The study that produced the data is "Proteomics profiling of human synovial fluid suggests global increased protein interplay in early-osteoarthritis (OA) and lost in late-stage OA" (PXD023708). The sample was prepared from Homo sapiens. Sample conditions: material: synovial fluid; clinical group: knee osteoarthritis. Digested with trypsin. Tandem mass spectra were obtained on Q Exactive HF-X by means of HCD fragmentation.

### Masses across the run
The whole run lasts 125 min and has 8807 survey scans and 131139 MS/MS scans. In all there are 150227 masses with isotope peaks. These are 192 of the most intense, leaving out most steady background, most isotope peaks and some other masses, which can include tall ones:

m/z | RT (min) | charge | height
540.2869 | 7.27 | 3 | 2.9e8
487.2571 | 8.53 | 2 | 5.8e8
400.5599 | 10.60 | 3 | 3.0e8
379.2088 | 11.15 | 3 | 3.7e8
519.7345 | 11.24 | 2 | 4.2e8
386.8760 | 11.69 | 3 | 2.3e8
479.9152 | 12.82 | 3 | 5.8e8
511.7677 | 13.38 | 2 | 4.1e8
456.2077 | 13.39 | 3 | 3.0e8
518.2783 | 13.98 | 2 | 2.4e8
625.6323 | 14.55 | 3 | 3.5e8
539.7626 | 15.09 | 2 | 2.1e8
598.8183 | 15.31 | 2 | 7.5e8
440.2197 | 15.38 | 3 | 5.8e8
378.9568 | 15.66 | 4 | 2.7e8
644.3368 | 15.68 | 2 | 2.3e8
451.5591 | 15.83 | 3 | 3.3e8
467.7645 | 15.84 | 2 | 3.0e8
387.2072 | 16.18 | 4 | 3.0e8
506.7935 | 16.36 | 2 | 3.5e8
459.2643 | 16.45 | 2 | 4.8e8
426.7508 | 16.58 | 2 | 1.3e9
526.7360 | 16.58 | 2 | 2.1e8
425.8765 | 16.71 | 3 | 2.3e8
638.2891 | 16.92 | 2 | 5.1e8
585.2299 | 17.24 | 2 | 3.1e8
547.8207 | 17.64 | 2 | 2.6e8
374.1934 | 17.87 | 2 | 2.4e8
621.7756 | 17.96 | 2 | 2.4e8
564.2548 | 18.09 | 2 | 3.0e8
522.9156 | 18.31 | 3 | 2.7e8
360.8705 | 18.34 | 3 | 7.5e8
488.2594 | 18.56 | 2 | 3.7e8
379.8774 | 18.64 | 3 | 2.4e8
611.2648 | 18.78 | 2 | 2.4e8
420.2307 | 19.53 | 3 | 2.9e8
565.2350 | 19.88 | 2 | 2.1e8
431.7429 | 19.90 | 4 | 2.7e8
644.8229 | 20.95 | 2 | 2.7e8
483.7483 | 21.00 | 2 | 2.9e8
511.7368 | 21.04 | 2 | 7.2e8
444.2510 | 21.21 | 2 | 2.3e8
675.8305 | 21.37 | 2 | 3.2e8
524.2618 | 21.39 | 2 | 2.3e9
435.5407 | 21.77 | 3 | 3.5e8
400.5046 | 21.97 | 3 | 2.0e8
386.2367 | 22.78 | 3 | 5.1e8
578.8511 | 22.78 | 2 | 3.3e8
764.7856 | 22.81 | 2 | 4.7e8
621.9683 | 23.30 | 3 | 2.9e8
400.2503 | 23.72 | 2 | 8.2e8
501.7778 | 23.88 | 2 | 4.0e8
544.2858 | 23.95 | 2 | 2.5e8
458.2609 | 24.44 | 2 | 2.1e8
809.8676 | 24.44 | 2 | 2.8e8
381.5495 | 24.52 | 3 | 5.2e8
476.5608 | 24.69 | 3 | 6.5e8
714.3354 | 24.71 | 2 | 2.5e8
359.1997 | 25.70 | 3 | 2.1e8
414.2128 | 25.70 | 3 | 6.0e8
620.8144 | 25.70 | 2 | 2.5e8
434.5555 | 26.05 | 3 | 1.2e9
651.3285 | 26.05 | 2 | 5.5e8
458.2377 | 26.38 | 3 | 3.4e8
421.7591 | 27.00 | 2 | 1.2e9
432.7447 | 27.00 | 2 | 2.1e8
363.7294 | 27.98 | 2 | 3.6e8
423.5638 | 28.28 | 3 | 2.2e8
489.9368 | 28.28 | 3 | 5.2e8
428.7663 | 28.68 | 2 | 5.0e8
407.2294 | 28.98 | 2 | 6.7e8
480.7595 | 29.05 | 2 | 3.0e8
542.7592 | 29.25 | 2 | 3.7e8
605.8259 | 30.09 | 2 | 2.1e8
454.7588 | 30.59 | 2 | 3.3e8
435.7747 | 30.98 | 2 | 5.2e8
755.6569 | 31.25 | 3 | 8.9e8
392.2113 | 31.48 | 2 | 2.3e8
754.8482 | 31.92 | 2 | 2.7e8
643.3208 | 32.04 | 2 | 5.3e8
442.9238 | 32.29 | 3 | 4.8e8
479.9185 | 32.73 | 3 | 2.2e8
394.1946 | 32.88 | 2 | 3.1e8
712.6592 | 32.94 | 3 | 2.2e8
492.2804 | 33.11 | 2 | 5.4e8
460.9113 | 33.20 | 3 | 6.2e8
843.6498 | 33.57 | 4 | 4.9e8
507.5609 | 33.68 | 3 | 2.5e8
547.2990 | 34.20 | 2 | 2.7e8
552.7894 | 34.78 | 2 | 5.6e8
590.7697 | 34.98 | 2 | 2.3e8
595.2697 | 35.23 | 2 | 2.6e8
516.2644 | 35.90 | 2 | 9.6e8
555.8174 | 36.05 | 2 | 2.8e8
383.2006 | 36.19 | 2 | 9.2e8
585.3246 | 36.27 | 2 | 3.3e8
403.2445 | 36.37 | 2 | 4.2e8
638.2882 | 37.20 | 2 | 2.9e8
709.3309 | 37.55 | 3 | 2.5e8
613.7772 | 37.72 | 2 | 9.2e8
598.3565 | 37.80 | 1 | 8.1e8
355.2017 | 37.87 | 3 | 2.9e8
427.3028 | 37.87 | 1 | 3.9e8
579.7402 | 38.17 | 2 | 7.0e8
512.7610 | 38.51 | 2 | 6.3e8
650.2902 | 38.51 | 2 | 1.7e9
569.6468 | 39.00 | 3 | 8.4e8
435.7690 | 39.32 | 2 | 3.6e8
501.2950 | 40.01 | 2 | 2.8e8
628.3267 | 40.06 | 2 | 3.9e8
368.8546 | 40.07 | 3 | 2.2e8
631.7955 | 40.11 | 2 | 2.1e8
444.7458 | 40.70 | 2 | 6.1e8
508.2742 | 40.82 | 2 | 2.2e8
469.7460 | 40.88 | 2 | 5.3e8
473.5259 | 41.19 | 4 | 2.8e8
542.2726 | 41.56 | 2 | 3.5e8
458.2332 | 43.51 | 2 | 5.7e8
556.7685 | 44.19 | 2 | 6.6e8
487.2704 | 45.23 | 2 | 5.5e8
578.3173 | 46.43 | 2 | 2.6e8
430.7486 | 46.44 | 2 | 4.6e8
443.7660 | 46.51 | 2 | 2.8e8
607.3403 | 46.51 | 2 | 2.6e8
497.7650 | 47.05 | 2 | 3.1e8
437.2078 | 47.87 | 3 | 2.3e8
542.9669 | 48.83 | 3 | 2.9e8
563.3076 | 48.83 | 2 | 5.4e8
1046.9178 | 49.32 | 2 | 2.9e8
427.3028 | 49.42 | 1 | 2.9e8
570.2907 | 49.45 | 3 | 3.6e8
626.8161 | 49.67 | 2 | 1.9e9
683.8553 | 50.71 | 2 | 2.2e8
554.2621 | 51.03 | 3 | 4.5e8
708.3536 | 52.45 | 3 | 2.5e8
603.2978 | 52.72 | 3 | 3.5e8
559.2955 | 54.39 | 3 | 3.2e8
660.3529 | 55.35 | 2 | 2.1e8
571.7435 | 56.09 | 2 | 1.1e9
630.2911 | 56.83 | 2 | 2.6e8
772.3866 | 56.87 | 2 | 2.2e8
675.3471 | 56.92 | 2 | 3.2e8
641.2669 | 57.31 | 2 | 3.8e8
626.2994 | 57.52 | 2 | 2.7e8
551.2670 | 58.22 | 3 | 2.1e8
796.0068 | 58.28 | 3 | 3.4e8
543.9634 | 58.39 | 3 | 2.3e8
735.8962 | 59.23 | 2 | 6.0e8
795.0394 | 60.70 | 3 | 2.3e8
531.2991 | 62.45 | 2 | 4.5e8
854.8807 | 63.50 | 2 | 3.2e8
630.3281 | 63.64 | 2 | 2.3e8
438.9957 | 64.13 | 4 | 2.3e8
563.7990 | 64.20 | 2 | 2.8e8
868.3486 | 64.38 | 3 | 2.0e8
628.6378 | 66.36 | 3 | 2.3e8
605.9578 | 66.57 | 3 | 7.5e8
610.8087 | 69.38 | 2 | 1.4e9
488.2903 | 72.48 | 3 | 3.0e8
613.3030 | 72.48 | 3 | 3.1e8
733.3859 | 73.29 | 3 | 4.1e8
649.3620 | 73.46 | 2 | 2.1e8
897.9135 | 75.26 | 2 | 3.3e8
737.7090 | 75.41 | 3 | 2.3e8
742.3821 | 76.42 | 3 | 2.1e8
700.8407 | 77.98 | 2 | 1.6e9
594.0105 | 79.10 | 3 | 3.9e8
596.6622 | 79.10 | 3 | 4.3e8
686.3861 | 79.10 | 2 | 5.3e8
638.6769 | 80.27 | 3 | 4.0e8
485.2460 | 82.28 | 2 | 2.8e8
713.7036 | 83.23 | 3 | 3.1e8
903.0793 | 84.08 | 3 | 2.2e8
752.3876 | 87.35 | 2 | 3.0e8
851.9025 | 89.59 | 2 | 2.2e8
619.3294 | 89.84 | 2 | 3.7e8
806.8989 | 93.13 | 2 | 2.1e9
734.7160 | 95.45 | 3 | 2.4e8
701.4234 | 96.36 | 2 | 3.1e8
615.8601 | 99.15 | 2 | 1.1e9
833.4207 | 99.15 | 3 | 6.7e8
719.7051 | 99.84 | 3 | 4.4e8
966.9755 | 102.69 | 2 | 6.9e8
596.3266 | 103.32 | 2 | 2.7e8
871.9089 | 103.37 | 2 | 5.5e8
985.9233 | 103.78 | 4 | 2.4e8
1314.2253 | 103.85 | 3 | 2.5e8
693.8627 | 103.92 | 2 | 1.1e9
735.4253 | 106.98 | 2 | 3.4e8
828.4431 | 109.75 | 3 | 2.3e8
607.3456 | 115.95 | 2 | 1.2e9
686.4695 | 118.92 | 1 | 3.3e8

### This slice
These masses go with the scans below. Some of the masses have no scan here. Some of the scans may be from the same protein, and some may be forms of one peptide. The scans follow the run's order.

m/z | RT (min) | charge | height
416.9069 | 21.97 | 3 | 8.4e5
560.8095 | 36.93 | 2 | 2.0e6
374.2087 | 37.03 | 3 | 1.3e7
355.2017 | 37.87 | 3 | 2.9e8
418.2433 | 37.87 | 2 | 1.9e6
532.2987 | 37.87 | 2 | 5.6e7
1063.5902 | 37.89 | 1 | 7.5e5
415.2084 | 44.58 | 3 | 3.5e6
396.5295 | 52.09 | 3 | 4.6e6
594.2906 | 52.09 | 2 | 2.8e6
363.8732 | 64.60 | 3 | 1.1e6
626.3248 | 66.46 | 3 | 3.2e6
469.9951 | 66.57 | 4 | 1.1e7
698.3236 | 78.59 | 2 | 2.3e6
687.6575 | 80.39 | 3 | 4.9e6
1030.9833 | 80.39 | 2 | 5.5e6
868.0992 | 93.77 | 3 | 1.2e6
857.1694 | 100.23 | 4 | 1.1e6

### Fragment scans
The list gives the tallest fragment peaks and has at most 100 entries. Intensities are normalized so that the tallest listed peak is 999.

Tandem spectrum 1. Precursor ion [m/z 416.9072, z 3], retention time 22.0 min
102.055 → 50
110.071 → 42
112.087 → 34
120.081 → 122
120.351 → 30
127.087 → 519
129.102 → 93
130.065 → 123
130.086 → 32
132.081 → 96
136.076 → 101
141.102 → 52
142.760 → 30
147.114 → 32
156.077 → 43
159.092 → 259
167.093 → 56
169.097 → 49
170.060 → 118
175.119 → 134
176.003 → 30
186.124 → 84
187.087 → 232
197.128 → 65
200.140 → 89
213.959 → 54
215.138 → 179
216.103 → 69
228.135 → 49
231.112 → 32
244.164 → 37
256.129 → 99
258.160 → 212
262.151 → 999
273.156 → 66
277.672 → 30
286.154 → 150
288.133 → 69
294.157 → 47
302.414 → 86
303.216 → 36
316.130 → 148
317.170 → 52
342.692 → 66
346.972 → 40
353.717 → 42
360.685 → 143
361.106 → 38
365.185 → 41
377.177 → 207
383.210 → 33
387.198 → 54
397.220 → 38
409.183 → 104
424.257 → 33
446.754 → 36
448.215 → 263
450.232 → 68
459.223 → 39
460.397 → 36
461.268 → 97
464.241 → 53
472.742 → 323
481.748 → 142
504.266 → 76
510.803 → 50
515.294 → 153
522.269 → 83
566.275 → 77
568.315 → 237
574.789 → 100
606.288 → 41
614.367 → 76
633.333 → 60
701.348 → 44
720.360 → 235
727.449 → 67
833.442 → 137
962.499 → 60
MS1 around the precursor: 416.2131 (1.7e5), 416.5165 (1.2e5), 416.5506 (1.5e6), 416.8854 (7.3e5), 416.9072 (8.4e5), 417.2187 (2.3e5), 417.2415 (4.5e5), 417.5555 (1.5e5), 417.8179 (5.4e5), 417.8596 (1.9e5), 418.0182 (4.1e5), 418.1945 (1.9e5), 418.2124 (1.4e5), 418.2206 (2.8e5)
Peptide call: IDVH[Carbamidomethyl]LVPDRK
Match confidence: 0.40
Runners-up: none of these (0.60)
Ion assignments:
  110.07 immonium H
  112.09 immonium R-NH3
  129.10 y1-H2O
  130.09 y1-NH3
  147.11 y1
  303.22 y2
  461.27 y7^2
  504.27 b4-H2O
  510.80 y8^2
  515.29 y4
  522.27 b4
  568.32 y9^2
  614.37 y5
  727.45 y6

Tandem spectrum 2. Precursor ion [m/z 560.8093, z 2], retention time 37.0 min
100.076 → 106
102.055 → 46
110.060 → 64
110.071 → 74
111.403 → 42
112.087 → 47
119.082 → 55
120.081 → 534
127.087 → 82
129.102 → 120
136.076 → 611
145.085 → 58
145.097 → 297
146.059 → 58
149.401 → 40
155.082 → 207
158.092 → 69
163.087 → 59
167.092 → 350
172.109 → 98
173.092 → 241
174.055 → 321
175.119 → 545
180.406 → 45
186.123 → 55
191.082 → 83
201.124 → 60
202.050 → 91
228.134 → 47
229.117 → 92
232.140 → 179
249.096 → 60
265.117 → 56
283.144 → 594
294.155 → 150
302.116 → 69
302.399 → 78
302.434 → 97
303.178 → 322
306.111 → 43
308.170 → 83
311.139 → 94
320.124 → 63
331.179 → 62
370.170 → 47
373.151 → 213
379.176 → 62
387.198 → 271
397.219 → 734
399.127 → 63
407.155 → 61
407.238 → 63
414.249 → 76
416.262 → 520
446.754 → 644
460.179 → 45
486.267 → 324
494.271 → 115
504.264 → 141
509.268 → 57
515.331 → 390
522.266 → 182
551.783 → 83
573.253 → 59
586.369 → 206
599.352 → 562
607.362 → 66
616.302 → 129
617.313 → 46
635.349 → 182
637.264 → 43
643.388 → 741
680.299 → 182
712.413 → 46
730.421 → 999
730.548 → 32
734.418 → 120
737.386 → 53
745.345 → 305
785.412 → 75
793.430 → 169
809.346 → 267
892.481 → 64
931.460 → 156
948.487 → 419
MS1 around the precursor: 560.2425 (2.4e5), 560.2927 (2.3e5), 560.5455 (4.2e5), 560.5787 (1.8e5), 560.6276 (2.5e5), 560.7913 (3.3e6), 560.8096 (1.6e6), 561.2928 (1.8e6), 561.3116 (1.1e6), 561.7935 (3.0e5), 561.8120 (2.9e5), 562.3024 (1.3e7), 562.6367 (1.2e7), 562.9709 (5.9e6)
Peptide call: IDVH[Carbamidomethyl]LVPDR
Match confidence: 0.90
Runners-up: none
Ion assignments:
  110.07 immonium H
  112.09 immonium R-NH3
  158.09 y1-NH3
  175.12 y1
  201.12 a2
  229.12 b2
  370.17 y3-NH3
  387.20 y3
  397.22 y6^2
  407.24 b7-H2O^2
  446.75 y7^2
  486.27 y4
  494.27 a4
  504.26 y8^2
  522.27 b4
  599.35 y5
  635.35 b5
  734.42 b6
  793.43 y6

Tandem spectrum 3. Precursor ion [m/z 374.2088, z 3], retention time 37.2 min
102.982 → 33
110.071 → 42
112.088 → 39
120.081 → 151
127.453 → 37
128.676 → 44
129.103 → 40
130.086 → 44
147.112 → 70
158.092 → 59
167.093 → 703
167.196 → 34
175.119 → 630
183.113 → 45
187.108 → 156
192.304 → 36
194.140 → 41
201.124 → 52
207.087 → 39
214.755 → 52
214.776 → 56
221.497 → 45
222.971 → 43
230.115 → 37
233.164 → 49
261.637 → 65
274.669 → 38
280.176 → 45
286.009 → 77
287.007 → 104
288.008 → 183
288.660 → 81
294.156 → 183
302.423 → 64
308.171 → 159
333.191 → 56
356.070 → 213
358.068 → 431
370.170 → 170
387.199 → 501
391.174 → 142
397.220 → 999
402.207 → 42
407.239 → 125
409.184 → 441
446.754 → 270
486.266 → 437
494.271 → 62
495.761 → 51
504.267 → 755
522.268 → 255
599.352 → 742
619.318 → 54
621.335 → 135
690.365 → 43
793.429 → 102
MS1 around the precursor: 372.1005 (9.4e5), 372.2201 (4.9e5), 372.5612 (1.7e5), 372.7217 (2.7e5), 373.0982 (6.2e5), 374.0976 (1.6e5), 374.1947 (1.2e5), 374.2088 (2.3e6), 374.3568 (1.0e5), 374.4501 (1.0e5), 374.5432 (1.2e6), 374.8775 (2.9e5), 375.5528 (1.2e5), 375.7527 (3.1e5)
Same neutral mass as scan 2, at another charge and at about the same time. The peaks in common include scan 2's y1, y3, y4, y5, y6, y6^2, y7^2 and y8^2.
Peptide call: IDVH[Carbamidomethyl]LVPDR
Match confidence: 0.90
Runners-up: none
Ion assignments:
  110.07 immonium H
  112.09 immonium R-NH3
  158.09 y1-NH3
  175.12 y1
  201.12 a2
  261.64 b4^2
  280.18 internal H[Carbamidomethyl]L-CO
  294.16 internal VH[Carbamidomethyl]
  308.17 internal H[Carbamidomethyl]L
  370.17 y3-NH3
  387.20 y3
  397.22 y6^2
  407.24 internal VH[Carbamidomethyl]L
  409.18 internal DVH[Carbamidomethyl]
  446.75 y7^2
  486.27 y4
  494.27 a4
  504.27 y8^2
  522.27 b4
  599.35 y5
  793.43 y6

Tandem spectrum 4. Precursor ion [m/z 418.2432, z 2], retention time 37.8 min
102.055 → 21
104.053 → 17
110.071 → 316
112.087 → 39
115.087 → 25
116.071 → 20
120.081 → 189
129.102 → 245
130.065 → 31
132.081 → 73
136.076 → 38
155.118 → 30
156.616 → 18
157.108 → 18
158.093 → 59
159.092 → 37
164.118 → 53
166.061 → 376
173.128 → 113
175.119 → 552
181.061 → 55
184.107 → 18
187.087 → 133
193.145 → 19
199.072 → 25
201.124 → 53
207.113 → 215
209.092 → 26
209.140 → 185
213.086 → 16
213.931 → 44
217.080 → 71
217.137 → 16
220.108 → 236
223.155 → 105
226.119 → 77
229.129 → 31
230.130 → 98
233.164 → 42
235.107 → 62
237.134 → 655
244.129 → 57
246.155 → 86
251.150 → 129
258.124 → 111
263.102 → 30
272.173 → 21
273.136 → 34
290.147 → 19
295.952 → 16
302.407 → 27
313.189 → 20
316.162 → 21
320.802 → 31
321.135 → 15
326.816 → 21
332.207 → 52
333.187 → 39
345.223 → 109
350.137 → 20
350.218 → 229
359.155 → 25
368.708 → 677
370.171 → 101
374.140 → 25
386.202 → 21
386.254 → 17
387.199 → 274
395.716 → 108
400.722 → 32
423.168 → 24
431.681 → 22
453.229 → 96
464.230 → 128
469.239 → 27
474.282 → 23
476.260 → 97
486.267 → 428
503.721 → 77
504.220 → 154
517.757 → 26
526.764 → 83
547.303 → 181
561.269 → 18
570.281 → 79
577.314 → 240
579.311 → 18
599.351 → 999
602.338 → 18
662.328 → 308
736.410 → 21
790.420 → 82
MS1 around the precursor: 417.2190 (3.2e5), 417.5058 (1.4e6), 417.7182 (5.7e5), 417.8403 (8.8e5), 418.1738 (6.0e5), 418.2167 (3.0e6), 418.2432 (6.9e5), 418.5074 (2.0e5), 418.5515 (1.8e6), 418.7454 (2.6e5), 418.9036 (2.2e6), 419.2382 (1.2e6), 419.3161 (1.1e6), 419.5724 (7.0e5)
Against scan 2, this peptide measures about 285.13 Da lighter. The peaks in common include scan 2's y1, y3, y4 and y5. Shifted by that mass: that scan's b4 to 237.13 (b2 here), b5 to 350.22 (b3 here).
Peptide call: VHLVPDR
Match confidence: 0.99
Runners-up: none
Ion assignments:
  110.07 immonium H
  112.09 immonium R-NH3
  157.11 y1-H2O
  158.09 y1-NH3
  175.12 y1
  209.14 a2
  213.09 internal PD
  223.16 internal HL-CO
  237.13 b2
  251.15 internal HL
  290.15 y2
  332.21 b3-H2O
  350.22 b3
  368.71 y6^2
  370.17 y3-NH3
  387.20 y3
  469.24 y4-NH3
  486.27 y4
  599.35 y5
  736.41 y6

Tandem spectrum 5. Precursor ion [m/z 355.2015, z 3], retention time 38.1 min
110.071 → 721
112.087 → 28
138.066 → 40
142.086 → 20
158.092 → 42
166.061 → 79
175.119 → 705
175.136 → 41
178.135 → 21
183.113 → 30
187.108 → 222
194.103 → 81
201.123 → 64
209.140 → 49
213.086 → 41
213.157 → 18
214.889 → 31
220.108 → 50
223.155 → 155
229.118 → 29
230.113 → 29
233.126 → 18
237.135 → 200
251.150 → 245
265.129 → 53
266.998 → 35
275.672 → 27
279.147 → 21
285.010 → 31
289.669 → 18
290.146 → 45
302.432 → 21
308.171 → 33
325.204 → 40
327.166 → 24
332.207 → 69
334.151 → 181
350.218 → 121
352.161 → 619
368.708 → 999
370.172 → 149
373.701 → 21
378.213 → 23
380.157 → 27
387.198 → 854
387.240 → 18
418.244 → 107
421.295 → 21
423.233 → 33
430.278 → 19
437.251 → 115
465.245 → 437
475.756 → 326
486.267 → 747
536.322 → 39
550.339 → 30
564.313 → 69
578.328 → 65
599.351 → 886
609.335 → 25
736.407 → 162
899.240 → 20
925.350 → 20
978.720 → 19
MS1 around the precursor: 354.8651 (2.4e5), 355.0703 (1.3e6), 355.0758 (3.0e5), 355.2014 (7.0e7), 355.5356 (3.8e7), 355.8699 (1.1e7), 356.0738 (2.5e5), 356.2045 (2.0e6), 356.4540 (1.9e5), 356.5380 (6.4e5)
Against scan 2, this peptide measures about 57.02 Da lighter. The peaks in common include scan 2's b2, y1, y3, y4 and y5. Moved by the same mass, divided by the ion's charge: that scan's b4 to 465.25, b5 to 578.33, y6 to 736.41, y6^2 to 368.71, y7^2 to 418.24.
Peptide call: IDVHLVPDR
Match confidence: 0.99
Runners-up: none
Ion assignments:
  110.07 immonium H
  112.09 immonium R-NH3
  158.09 y1-NH3
  175.12 y1
  194.10 y3^2
  201.12 a2
  209.14 internal VH-CO
  213.09 internal PD
  213.16 internal LV
  223.16 internal HL-CO
  229.12 b2
  233.13 b4^2
  237.14 internal VH
  251.15 internal HL
  289.67 b5^2
  290.15 y2
  350.22 internal VHL
  352.16 internal DVH
  368.71 y6^2
  370.17 y3-NH3
  387.20 y3
  418.24 y7^2
  437.25 a4
  465.25 b4
  475.76 y8^2
  486.27 y4
  550.34 a5
  578.33 b5
  599.35 y5
  736.41 y6

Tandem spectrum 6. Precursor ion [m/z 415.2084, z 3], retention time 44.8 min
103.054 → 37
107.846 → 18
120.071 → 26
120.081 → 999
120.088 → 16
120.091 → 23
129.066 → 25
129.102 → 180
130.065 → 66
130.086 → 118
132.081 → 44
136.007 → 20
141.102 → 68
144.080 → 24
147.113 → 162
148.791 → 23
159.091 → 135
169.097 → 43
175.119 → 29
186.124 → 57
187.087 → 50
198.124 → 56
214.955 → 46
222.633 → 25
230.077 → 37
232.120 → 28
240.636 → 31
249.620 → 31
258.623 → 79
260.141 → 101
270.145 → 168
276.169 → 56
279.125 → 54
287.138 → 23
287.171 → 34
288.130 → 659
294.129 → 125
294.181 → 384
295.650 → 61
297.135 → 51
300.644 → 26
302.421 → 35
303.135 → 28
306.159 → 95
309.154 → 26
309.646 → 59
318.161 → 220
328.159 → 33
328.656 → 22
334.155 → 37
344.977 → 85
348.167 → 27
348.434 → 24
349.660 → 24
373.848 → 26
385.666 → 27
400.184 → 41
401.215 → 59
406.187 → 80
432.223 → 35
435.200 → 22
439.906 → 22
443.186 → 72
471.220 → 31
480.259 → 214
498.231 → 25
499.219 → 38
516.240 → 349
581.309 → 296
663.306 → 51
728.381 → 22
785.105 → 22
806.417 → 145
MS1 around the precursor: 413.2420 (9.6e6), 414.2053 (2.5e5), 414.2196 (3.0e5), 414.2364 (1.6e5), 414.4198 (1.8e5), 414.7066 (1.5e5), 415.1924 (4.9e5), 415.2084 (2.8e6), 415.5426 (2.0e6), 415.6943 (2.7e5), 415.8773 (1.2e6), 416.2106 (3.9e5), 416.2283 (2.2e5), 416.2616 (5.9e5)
Peptide call: TK[Carbamidomethyl]NDFTWFK
Match confidence: 0.55
Runners-up: [Carbamidomethyl]-TKNDFTWFK (0.20); none of these (0.25)
Positional isomers that this scan does not fully resolve.
Ion assignments (first sequence):
  120.08 immonium F
  129.10 y1-H2O
  130.09 y1-NH3
  147.11 y1
  159.09 immonium W
  230.08 internal ND
  232.12 y3-NH3^2
  240.64 y3^2
  249.62 b4-H2O^2
  258.62 b4^2
  270.15 b2-NH3
  276.17 y2-H2O
  287.17 b2
  294.18 y2
  306.16 internal WF-CO
  334.16 internal WF
  401.22 b3
  435.20 internal FTW
  480.26 y3
  498.23 b4-H2O
  499.22 b4-NH3
  516.24 b4
  581.31 y4
  663.31 b5
  728.38 y5

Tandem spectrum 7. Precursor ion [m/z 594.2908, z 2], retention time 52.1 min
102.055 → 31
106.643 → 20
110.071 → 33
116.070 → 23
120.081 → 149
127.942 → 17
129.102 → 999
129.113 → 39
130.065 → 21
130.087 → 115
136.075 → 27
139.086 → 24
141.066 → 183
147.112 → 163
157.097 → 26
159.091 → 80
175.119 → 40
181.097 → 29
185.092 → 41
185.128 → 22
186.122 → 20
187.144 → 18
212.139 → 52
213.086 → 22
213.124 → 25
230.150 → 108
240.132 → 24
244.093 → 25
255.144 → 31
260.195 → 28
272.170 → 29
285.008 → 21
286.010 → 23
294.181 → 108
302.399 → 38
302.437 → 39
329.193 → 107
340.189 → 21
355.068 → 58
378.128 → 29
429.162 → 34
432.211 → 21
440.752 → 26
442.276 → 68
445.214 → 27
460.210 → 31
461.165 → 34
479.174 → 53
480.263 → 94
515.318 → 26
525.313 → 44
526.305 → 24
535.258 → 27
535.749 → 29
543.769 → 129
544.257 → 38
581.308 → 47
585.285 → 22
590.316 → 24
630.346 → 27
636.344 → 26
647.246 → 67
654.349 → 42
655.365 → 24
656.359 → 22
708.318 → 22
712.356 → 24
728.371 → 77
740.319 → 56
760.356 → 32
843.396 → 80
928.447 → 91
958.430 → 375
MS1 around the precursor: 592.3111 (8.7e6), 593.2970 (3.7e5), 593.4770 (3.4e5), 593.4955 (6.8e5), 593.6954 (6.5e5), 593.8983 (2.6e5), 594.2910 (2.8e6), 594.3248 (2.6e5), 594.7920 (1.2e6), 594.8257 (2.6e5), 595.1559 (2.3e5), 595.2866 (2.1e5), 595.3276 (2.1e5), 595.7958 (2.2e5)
Peptide call: TKN[Deamidated]DFTWFK
Match confidence: 0.99
Runners-up: none
Ion assignments:
  120.08 immonium F
  129.10 y1-H2O
  130.09 y1-NH3
  147.11 y1
  159.09 immonium W
  212.14 b2-H2O
  213.12 b2-NH3
  230.15 b2
  294.18 y2
  378.13 internal N[Deamidated]DF
  432.21 a4
  460.21 b4
  479.17 internal N[Deamidated]DFT
  480.26 y3
  535.26 y8-NH3^2
  543.77 y8^2
  581.31 y4
  585.29 p-H2O^2
  708.32 b6
  728.37 y5
  843.40 y6
  958.43 y7

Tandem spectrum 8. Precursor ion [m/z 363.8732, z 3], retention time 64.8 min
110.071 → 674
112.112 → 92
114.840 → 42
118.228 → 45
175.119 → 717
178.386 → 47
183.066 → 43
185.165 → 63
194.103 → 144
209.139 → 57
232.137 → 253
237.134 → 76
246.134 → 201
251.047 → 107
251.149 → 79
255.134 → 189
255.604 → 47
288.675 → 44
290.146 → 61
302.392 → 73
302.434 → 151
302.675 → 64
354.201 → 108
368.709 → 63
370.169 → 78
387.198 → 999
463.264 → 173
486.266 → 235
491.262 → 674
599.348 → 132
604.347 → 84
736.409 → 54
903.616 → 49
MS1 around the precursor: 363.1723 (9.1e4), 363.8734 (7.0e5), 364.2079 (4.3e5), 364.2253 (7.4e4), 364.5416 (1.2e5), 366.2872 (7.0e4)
Relative to scan 5, the neutral mass is about 26.02 Da heavier. Shared peaks include scan 5's y1, y2, y3, y3^2, y4, y5, y6 and y6^2. Shifted by that mass, divided by the ion's charge: that scan's b2 to 255.13, b4 to 491.26, b4^2 to 246.13, b5 to 604.35, b5^2 to 302.68.
Peptide call: [Delta:H(2)C(2)]-IDVHLVPDR
Match confidence: 0.90
Runners-up: none
Ion assignments:
  110.07 immonium H
  112.11 a1
  175.12 y1
  194.10 y3^2
  209.14 internal VH-CO
  237.13 internal VH
  246.13 b4^2
  251.15 internal HL
  255.13 b2
  290.15 y2
  302.68 b5^2
  354.20 b3
  368.71 y6^2
  370.17 y3-NH3
  387.20 y3
  463.26 a4
  486.27 y4
  491.26 b4
  599.35 y5
  604.35 b5
  736.41 y6

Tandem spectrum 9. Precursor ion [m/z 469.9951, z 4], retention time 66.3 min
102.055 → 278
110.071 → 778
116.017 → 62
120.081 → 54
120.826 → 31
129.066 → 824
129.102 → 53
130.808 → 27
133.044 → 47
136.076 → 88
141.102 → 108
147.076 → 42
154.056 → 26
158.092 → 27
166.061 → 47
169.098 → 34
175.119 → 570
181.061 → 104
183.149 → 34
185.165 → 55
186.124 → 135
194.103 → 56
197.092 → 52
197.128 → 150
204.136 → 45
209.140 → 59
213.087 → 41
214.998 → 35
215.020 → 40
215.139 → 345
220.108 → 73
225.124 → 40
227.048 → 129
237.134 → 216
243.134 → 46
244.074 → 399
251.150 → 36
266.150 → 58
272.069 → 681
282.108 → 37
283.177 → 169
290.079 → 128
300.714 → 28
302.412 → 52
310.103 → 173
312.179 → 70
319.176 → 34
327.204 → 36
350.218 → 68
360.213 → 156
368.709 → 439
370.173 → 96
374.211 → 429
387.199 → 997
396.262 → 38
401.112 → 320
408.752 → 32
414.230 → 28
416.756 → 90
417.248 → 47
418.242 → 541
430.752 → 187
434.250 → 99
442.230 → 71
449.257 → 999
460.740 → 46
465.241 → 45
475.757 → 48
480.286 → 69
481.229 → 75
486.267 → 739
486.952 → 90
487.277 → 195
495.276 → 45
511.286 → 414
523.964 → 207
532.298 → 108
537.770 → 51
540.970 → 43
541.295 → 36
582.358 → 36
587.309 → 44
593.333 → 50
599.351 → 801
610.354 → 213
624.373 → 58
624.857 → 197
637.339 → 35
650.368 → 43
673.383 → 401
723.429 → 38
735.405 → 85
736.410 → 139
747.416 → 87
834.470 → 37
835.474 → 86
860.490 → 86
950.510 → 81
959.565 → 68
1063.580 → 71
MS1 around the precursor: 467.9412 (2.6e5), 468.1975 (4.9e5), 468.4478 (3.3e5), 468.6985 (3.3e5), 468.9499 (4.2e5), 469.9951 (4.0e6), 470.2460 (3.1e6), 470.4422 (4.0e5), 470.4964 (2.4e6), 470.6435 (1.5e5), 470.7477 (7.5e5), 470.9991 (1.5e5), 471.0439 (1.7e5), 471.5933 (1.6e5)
Compared with scan 3, this peptide measures about 756.35 Da heavier. Recurring here: that scan's y1, y3, y4 and y5.
Peptide call: EC[Carbamidomethyl]ELPK[Carbamidomethyl]IDVHLVPDR
Match confidence: 0.90
Runners-up: none
Ion assignments:
  102.06 a1
  110.07 immonium H
  133.04 immonium C(cam)
  158.09 y1-NH3
  175.12 y1
  194.10 y3^2
  197.13 internal VP
  209.14 internal VH-CO
  213.09 internal PD
  215.14 internal EL-CO
  225.12 internal EL-H2O
  237.13 internal VH
  243.13 internal EL
  251.15 internal HL
  272.07 b2-H2O
  283.18 internal PK[Carbamidomethyl]
  290.08 b2
  350.22 internal VHL
  368.71 y6^2
  370.17 y3-NH3
  387.20 y3
  396.26 internal LPK[Carbamidomethyl]
  401.11 b3-H2O
  418.24 y7^2
  449.26 y11^3
  475.76 y8^2
  486.27 y4
  486.95 y12^3
  511.29 internal PK[Carbamidomethyl]ID
  532.30 y9^2
  599.35 y5
  610.35 internal PK[Carbamidomethyl]IDV
  624.86 y10^2
  673.38 y11^2
  736.41 y6
  747.42 internal PK[Carbamidomethyl]IDVH
  835.47 y7
  950.51 y8
  1063.58 y9

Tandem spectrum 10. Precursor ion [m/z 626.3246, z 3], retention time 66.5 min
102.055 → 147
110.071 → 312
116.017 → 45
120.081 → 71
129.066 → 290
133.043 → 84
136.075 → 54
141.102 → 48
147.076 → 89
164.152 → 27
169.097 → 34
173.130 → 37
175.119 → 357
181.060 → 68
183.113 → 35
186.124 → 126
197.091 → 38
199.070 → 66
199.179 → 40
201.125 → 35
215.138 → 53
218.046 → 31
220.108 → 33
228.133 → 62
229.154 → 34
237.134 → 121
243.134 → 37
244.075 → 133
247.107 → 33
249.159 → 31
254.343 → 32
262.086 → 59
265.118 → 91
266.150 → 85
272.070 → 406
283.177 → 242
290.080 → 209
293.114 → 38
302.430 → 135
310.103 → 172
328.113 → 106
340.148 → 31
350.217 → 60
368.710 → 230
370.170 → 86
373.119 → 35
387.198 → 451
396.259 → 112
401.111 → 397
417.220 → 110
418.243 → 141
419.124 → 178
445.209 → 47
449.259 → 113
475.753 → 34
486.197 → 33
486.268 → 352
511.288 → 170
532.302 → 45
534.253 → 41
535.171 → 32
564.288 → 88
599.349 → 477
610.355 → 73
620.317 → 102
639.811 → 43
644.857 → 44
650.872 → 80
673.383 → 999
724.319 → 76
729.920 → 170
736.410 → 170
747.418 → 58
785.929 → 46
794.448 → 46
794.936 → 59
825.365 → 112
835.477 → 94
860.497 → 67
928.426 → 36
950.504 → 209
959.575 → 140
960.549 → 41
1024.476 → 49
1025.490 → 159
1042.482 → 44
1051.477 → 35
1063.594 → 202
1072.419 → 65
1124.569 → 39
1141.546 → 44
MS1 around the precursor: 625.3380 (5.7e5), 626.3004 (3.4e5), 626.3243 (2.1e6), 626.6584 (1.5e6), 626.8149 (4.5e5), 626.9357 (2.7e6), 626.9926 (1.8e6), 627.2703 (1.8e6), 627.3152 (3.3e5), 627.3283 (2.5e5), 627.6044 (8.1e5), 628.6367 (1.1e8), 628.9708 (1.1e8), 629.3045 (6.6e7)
Same neutral mass as scan 9, in a different charge state and at about the same time. The peaks in common include that scan's y6^2, y7, y7^2, y8, y8^2, y9, y9^2 and y11^2.
Peptide call: EC[Carbamidomethyl]ELPK[Carbamidomethyl]IDVHLVPDR
Match confidence: 0.75
Runners-up: none of these (0.25)
Ion assignments:
  102.06 a1
  110.07 immonium H
  133.04 immonium C(cam)
  175.12 y1
  215.14 internal EL-CO
  237.13 internal VH
  243.13 internal EL
  262.09 a2
  272.07 b2-H2O
  283.18 internal PK[Carbamidomethyl]
  290.08 b2
  350.22 internal VHL
  368.71 y6^2
  370.17 y3-NH3
  387.20 y3
  396.26 internal LPK[Carbamidomethyl]
  401.11 b3-H2O
  418.24 y7^2
  419.12 b3
  475.75 y8^2
  486.27 y4
  511.29 internal PK[Carbamidomethyl]ID
  532.30 y9^2
  599.35 y5
  610.36 internal PK[Carbamidomethyl]IDV
  620.32 p-H2O^3
  639.81 b10^2
  673.38 y11^2
  729.92 y12^2
  736.41 y6
  747.42 internal PK[Carbamidomethyl]IDVH
  785.93 y13-NH3^2
  794.45 y13^2
  835.48 y7
  950.50 y8
  1024.48 b8-H2O
  1042.48 b8
  1063.59 y9
  1141.55 b9

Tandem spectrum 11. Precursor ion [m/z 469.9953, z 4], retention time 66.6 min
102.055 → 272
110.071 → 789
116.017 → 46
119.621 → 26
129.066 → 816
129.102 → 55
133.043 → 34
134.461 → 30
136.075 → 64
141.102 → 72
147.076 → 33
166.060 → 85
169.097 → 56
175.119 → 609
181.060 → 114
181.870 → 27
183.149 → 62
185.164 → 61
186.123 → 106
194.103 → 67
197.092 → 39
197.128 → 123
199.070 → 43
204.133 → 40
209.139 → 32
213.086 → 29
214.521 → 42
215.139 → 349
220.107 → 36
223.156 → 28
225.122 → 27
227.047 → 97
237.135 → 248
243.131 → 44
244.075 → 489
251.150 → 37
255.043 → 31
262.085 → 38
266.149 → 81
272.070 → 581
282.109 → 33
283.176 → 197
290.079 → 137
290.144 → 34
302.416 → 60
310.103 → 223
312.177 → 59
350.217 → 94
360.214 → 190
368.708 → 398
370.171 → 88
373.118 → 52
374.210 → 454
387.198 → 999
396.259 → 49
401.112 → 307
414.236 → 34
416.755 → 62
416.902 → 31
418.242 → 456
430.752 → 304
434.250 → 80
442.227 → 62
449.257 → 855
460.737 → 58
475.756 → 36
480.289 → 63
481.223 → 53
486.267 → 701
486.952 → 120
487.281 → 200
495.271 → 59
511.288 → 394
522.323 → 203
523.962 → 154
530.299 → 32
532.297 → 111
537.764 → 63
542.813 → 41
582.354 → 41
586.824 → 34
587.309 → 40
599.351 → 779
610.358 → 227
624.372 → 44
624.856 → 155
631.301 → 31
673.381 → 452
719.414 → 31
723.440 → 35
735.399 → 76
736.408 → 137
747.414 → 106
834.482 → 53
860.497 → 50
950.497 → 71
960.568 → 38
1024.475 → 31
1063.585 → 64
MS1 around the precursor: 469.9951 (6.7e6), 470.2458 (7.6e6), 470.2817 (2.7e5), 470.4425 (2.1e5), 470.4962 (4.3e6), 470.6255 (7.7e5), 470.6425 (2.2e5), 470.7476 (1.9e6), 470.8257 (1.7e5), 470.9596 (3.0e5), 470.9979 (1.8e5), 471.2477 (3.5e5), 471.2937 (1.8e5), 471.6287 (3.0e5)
Same precursor as scan 9 and at about the same time. Shared peaks include scan 9's y8, y8^2, y9, y9^2, y10^2, y11^2, y11^3 and y12^3.
Peptide call: EC[Carbamidomethyl]ELPK[Carbamidomethyl]IDVHLVPDR
Match confidence: 0.90
Runners-up: none
Ion assignments:
  102.06 a1
  110.07 immonium H
  133.04 immonium C(cam)
  175.12 y1
  194.10 y3^2
  197.13 internal VP
  209.14 internal VH-CO
  213.09 internal PD
  215.14 internal EL-CO
  223.16 internal HL-CO
  225.12 internal EL-H2O
  237.14 internal VH
  243.13 internal EL
  251.15 internal HL
  262.09 a2
  272.07 b2-H2O
  283.18 internal PK[Carbamidomethyl]
  290.08 b2
  290.14 y2
  350.22 internal VHL
  368.71 y6^2
  370.17 y3-NH3
  387.20 y3
  396.26 internal LPK[Carbamidomethyl]
  401.11 b3-H2O
  414.24 internal K[Carbamidomethyl]ID
  416.90 y10^3
  418.24 y7^2
  449.26 y11^3
  475.76 y8^2
  486.27 y4
  486.95 y12^3
  511.29 internal PK[Carbamidomethyl]ID
  532.30 y9^2
  599.35 y5
  610.36 internal PK[Carbamidomethyl]IDV
  624.86 y10^2
  631.30 b10-NH3^2
  673.38 y11^2
  736.41 y6
  747.41 internal PK[Carbamidomethyl]IDVH
  950.50 y8
  1024.48 b8-H2O
  1063.59 y9

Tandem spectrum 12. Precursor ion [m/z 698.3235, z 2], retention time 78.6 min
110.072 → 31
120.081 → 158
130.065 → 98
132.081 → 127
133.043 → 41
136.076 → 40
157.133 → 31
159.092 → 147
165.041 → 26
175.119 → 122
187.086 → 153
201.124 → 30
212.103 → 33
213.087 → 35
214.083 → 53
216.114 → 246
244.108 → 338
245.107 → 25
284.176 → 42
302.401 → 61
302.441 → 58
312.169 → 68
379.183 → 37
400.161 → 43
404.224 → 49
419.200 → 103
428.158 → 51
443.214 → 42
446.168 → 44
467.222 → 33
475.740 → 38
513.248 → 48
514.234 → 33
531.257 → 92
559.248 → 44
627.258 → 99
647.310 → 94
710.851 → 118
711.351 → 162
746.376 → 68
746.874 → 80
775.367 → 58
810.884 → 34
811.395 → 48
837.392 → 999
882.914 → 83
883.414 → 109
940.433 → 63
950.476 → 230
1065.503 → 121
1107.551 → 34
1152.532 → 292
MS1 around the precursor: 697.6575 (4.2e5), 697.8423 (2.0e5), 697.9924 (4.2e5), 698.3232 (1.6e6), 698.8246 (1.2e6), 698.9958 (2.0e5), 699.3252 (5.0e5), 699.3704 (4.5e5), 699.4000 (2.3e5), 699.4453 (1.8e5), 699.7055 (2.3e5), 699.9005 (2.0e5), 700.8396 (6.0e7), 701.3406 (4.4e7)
Peptide call: GWSDLPIC[Carbamidomethyl]YER
Match confidence: 0.99
Runners-up: none
Ion assignments:
  133.04 immonium C(cam)
  136.08 immonium Y
  159.09 immonium W
  175.12 y1
  216.11 a2
  244.11 b2
  419.20 y6^2
  428.16 b4-H2O
  446.17 b4
  467.22 y3
  475.74 y7^2
  531.26 a5
  559.25 b5
  627.26 y4
  837.39 y6
  950.48 y7
  1065.50 y8
  1152.53 y9

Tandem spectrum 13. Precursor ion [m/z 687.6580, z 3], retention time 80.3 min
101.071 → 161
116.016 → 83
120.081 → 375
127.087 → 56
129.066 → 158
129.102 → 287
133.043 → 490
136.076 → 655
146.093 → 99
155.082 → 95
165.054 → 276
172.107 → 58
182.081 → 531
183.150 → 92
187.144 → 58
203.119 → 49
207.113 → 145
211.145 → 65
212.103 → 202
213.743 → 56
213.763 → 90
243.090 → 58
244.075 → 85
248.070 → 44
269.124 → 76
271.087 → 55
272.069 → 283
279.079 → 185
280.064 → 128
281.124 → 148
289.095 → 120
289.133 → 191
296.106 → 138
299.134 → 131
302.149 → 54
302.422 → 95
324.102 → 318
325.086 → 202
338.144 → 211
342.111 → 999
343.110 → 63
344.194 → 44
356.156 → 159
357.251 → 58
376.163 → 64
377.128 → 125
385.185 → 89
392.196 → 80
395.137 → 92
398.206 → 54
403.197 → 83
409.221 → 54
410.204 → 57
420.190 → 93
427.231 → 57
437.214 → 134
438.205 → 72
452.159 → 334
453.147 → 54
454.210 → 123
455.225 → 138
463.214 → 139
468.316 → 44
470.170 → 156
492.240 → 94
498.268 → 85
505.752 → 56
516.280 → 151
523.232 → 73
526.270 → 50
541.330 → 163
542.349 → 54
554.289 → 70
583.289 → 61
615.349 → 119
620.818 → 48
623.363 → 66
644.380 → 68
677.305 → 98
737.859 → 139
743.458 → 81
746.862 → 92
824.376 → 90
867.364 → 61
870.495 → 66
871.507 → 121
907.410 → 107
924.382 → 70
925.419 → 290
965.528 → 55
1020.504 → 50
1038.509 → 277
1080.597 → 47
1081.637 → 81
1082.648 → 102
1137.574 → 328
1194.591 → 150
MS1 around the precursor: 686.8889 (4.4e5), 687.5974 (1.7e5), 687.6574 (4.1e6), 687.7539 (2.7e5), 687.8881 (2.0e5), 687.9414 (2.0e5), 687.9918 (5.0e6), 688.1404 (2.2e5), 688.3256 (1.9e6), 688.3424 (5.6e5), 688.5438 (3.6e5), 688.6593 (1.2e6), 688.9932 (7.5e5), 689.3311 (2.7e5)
Peptide call: FSC[Carbamidomethyl]KPGFTIVGPNSVQC[Carbamidomethyl]Y
Match confidence: 0.99
Runners-up: none
Ion assignments:
  101.07 immonium Q
  120.08 immonium F
  133.04 immonium C(cam)
  136.08 immonium Y
  182.08 y1
  207.11 a2
  269.12 internal GPN
  281.12 internal PNS-H2O
  299.13 internal PNS
  302.15 internal PGF
  324.10 y2-H2O
  342.11 y2
  356.16 internal GPNS
  376.16 internal SC[Carbamidomethyl]K
  377.13 b3-H2O
  395.14 b3
  398.21 internal PNSV
  403.20 internal PGFT
  452.16 y3-H2O
  453.15 y3-NH3
  454.21 b8-H2O^2
  463.21 b8^2
  470.17 y3
  516.28 internal PGFTI
  523.23 b4
  615.35 internal PGFTIV
  677.31 b6
  737.86 b14-H2O^2
  746.86 b14^2
  824.38 b7
  867.36 y7
  907.41 b8-H2O
  924.38 y8
  925.42 b8
  1020.50 b9-H2O
  1038.51 b9
  1137.57 b10
  1194.59 b11

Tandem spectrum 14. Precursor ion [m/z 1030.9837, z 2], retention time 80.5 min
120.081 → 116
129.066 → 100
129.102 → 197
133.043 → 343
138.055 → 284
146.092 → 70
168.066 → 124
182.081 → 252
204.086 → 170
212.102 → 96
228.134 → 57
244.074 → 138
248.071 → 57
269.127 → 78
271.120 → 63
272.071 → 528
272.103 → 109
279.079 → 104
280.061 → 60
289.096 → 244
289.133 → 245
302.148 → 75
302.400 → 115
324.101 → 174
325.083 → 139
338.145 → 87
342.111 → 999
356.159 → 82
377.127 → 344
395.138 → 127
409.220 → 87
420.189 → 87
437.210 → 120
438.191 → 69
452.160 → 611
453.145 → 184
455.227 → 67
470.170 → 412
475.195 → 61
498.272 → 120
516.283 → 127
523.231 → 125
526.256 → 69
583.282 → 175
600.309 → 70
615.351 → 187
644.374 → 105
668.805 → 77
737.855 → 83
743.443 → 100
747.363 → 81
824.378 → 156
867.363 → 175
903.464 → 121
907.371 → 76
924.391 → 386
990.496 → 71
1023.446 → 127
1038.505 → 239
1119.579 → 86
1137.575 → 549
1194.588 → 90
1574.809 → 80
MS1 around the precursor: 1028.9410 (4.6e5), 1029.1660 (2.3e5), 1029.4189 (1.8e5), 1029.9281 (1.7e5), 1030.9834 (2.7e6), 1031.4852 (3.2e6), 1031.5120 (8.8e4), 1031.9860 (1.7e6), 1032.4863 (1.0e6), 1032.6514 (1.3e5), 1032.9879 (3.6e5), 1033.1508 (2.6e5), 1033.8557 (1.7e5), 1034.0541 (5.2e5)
The same neutral mass as scan 13, at another charge and at about the same time. The peaks in common include that scan's b9, b10, b11, y1, y2, y3, y7 and y8.
Peptide call: FSC[Carbamidomethyl]KPGFTIVGPNSVQC[Carbamidomethyl]Y
Match confidence: 0.99
Runners-up: none
Ion assignments:
  120.08 immonium F
  133.04 immonium C(cam)
  182.08 y1
  212.10 internal PN
  228.13 internal VQ
  248.07 internal SC[Carbamidomethyl]
  289.10 internal QC[Carbamidomethyl]
  289.13 internal C[Carbamidomethyl]K
  302.15 internal PGF
  324.10 y2-H2O
  342.11 y2
  356.16 internal GPNS
  377.13 b3-H2O
  395.14 b3
  452.16 y3-H2O
  453.15 y3-NH3
  470.17 y3
  475.20 internal SVQC[Carbamidomethyl]
  516.28 internal PGFTI
  523.23 b4
  615.35 internal PGFTIV
  737.86 b14-H2O^2
  824.38 b7
  867.36 y7
  907.37 y8-NH3
  924.39 y8
  1023.45 y9
  1038.51 b9
  1119.58 b10-H2O
  1137.58 b10
  1194.59 b11

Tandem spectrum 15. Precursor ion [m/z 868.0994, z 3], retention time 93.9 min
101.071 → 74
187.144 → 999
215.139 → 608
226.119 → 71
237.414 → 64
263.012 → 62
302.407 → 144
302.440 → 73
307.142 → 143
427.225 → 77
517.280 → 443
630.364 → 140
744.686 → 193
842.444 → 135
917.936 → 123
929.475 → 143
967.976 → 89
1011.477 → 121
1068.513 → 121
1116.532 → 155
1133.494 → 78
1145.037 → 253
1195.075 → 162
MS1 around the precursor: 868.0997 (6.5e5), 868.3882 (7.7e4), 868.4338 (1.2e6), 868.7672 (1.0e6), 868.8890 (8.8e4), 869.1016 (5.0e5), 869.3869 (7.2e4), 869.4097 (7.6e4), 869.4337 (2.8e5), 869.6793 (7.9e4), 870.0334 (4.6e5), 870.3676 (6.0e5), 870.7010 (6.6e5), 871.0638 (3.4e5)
Peptide call: TIVGPNSVQC[Carbamidomethyl]YHFGLSPDLPIC[Carbamidomethyl]K
Match confidence: 0.90
Runners-up: none
Ion assignments:
  101.07 immonium Q
  187.14 a2
  215.14 b2
  307.14 y2
  517.28 y4
  630.36 y5
  842.44 y7
  917.94 y15^2
  929.48 y8
  1116.53 y19^2
  1145.04 y20^2

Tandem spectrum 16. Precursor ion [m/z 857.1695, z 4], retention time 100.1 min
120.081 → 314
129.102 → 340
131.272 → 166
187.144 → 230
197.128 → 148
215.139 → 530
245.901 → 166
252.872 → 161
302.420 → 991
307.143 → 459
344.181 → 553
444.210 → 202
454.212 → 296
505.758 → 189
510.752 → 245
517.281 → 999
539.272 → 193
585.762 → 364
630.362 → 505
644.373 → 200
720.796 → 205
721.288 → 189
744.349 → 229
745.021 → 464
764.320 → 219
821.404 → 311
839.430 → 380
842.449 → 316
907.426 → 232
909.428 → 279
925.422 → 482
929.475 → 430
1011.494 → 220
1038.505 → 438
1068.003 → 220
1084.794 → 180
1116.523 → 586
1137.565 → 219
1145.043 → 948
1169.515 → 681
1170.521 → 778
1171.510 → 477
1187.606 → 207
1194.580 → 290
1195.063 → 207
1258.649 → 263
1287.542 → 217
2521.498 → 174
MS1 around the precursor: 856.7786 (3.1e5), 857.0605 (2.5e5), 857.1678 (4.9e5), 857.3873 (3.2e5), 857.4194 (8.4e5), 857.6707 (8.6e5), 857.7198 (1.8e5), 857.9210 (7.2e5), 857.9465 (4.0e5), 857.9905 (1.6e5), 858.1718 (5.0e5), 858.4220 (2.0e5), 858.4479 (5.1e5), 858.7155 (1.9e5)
Compared with scan 15, the neutral mass is about 823.37 Da heavier. Shared peaks include that scan's y2, y4, y5, y7, y8, y19^2 and y20^2. Moved by the same mass: scan 15's b2 to 1038.51 (b9 here).
Peptide call: FSC[Carbamidomethyl]KPGFTIVGPNSVQC[Carbamidomethyl]YHFGLSPDLPIC[Carbamidomethyl]K
Match confidence: 0.90
Runners-up: none
Ion assignments:
  120.08 immonium F
  129.10 y1-H2O
  187.14 internal TI-CO
  197.13 internal TI-H2O
  215.14 internal TI
  307.14 y2
  454.21 b8-H2O^2
  510.75 b9-H2O^2
  517.28 y4
  630.36 y5
  842.45 y7
  909.43 y15-NH3^2
  925.42 b8
  929.48 y8
  1038.51 b9
  1068.00 y18^2
  1116.52 y19^2
  1137.57 b10
  1145.04 y20^2
  1194.58 b11

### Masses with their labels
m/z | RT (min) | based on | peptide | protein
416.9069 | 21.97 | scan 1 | IDVH[Carbamidomethyl]LVPDRK (only a guess) | CFH, if the peptide is right
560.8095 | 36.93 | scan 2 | IDVH[Carbamidomethyl]LVPDR | CFH
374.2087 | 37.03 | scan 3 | IDVH[Carbamidomethyl]LVPDR | CFH
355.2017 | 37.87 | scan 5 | IDVHLVPDR | CFH
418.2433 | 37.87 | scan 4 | VHLVPDR | CFH
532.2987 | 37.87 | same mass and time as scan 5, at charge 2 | IDVHLVPDR | CFH
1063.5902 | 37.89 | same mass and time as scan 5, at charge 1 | IDVHLVPDR | CFH
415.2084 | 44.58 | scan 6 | TK[Carbamidomethyl]NDFTWFK (uncertain) | CFH, if the peptide is right
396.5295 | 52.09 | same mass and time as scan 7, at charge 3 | TKN[Deamidated]DFTWFK | CFH
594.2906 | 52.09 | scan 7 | TKN[Deamidated]DFTWFK | CFH
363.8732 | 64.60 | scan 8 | [Delta:H(2)C(2)]-IDVHLVPDR | CFH
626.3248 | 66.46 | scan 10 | EC[Carbamidomethyl]ELPK[Carbamidomethyl]IDVHLVPDR (uncertain) | CFH, if the peptide is right
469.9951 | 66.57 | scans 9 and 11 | EC[Carbamidomethyl]ELPK[Carbamidomethyl]IDVHLVPDR | CFH
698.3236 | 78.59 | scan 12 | GWSDLPIC[Carbamidomethyl]YER | CFH
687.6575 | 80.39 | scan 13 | FSC[Carbamidomethyl]KPGFTIVGPNSVQC[Carbamidomethyl]Y | CFH
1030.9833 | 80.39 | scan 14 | FSC[Carbamidomethyl]KPGFTIVGPNSVQC[Carbamidomethyl]Y | CFH
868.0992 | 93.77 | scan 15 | TIVGPNSVQC[Carbamidomethyl]YHFGLSPDLPIC[Carbamidomethyl]K | CFH
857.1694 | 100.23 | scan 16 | FSC[Carbamidomethyl]KPGFTIVGPNSVQC[Carbamidomethyl]YHFGLSPDLPIC[Carbamidomethyl]K | CFH

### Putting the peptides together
- Scans 2, 3, 4, 5, 7, 8, 9, 11, 12, 13, 14, 15 and 16: 8 peptides of Complement factor H (CFH, P08603). These scans cover residues 519-527, 557-582 and 595-624 of its 1231 residues. Scans 1, 6 and 10 may belong here too.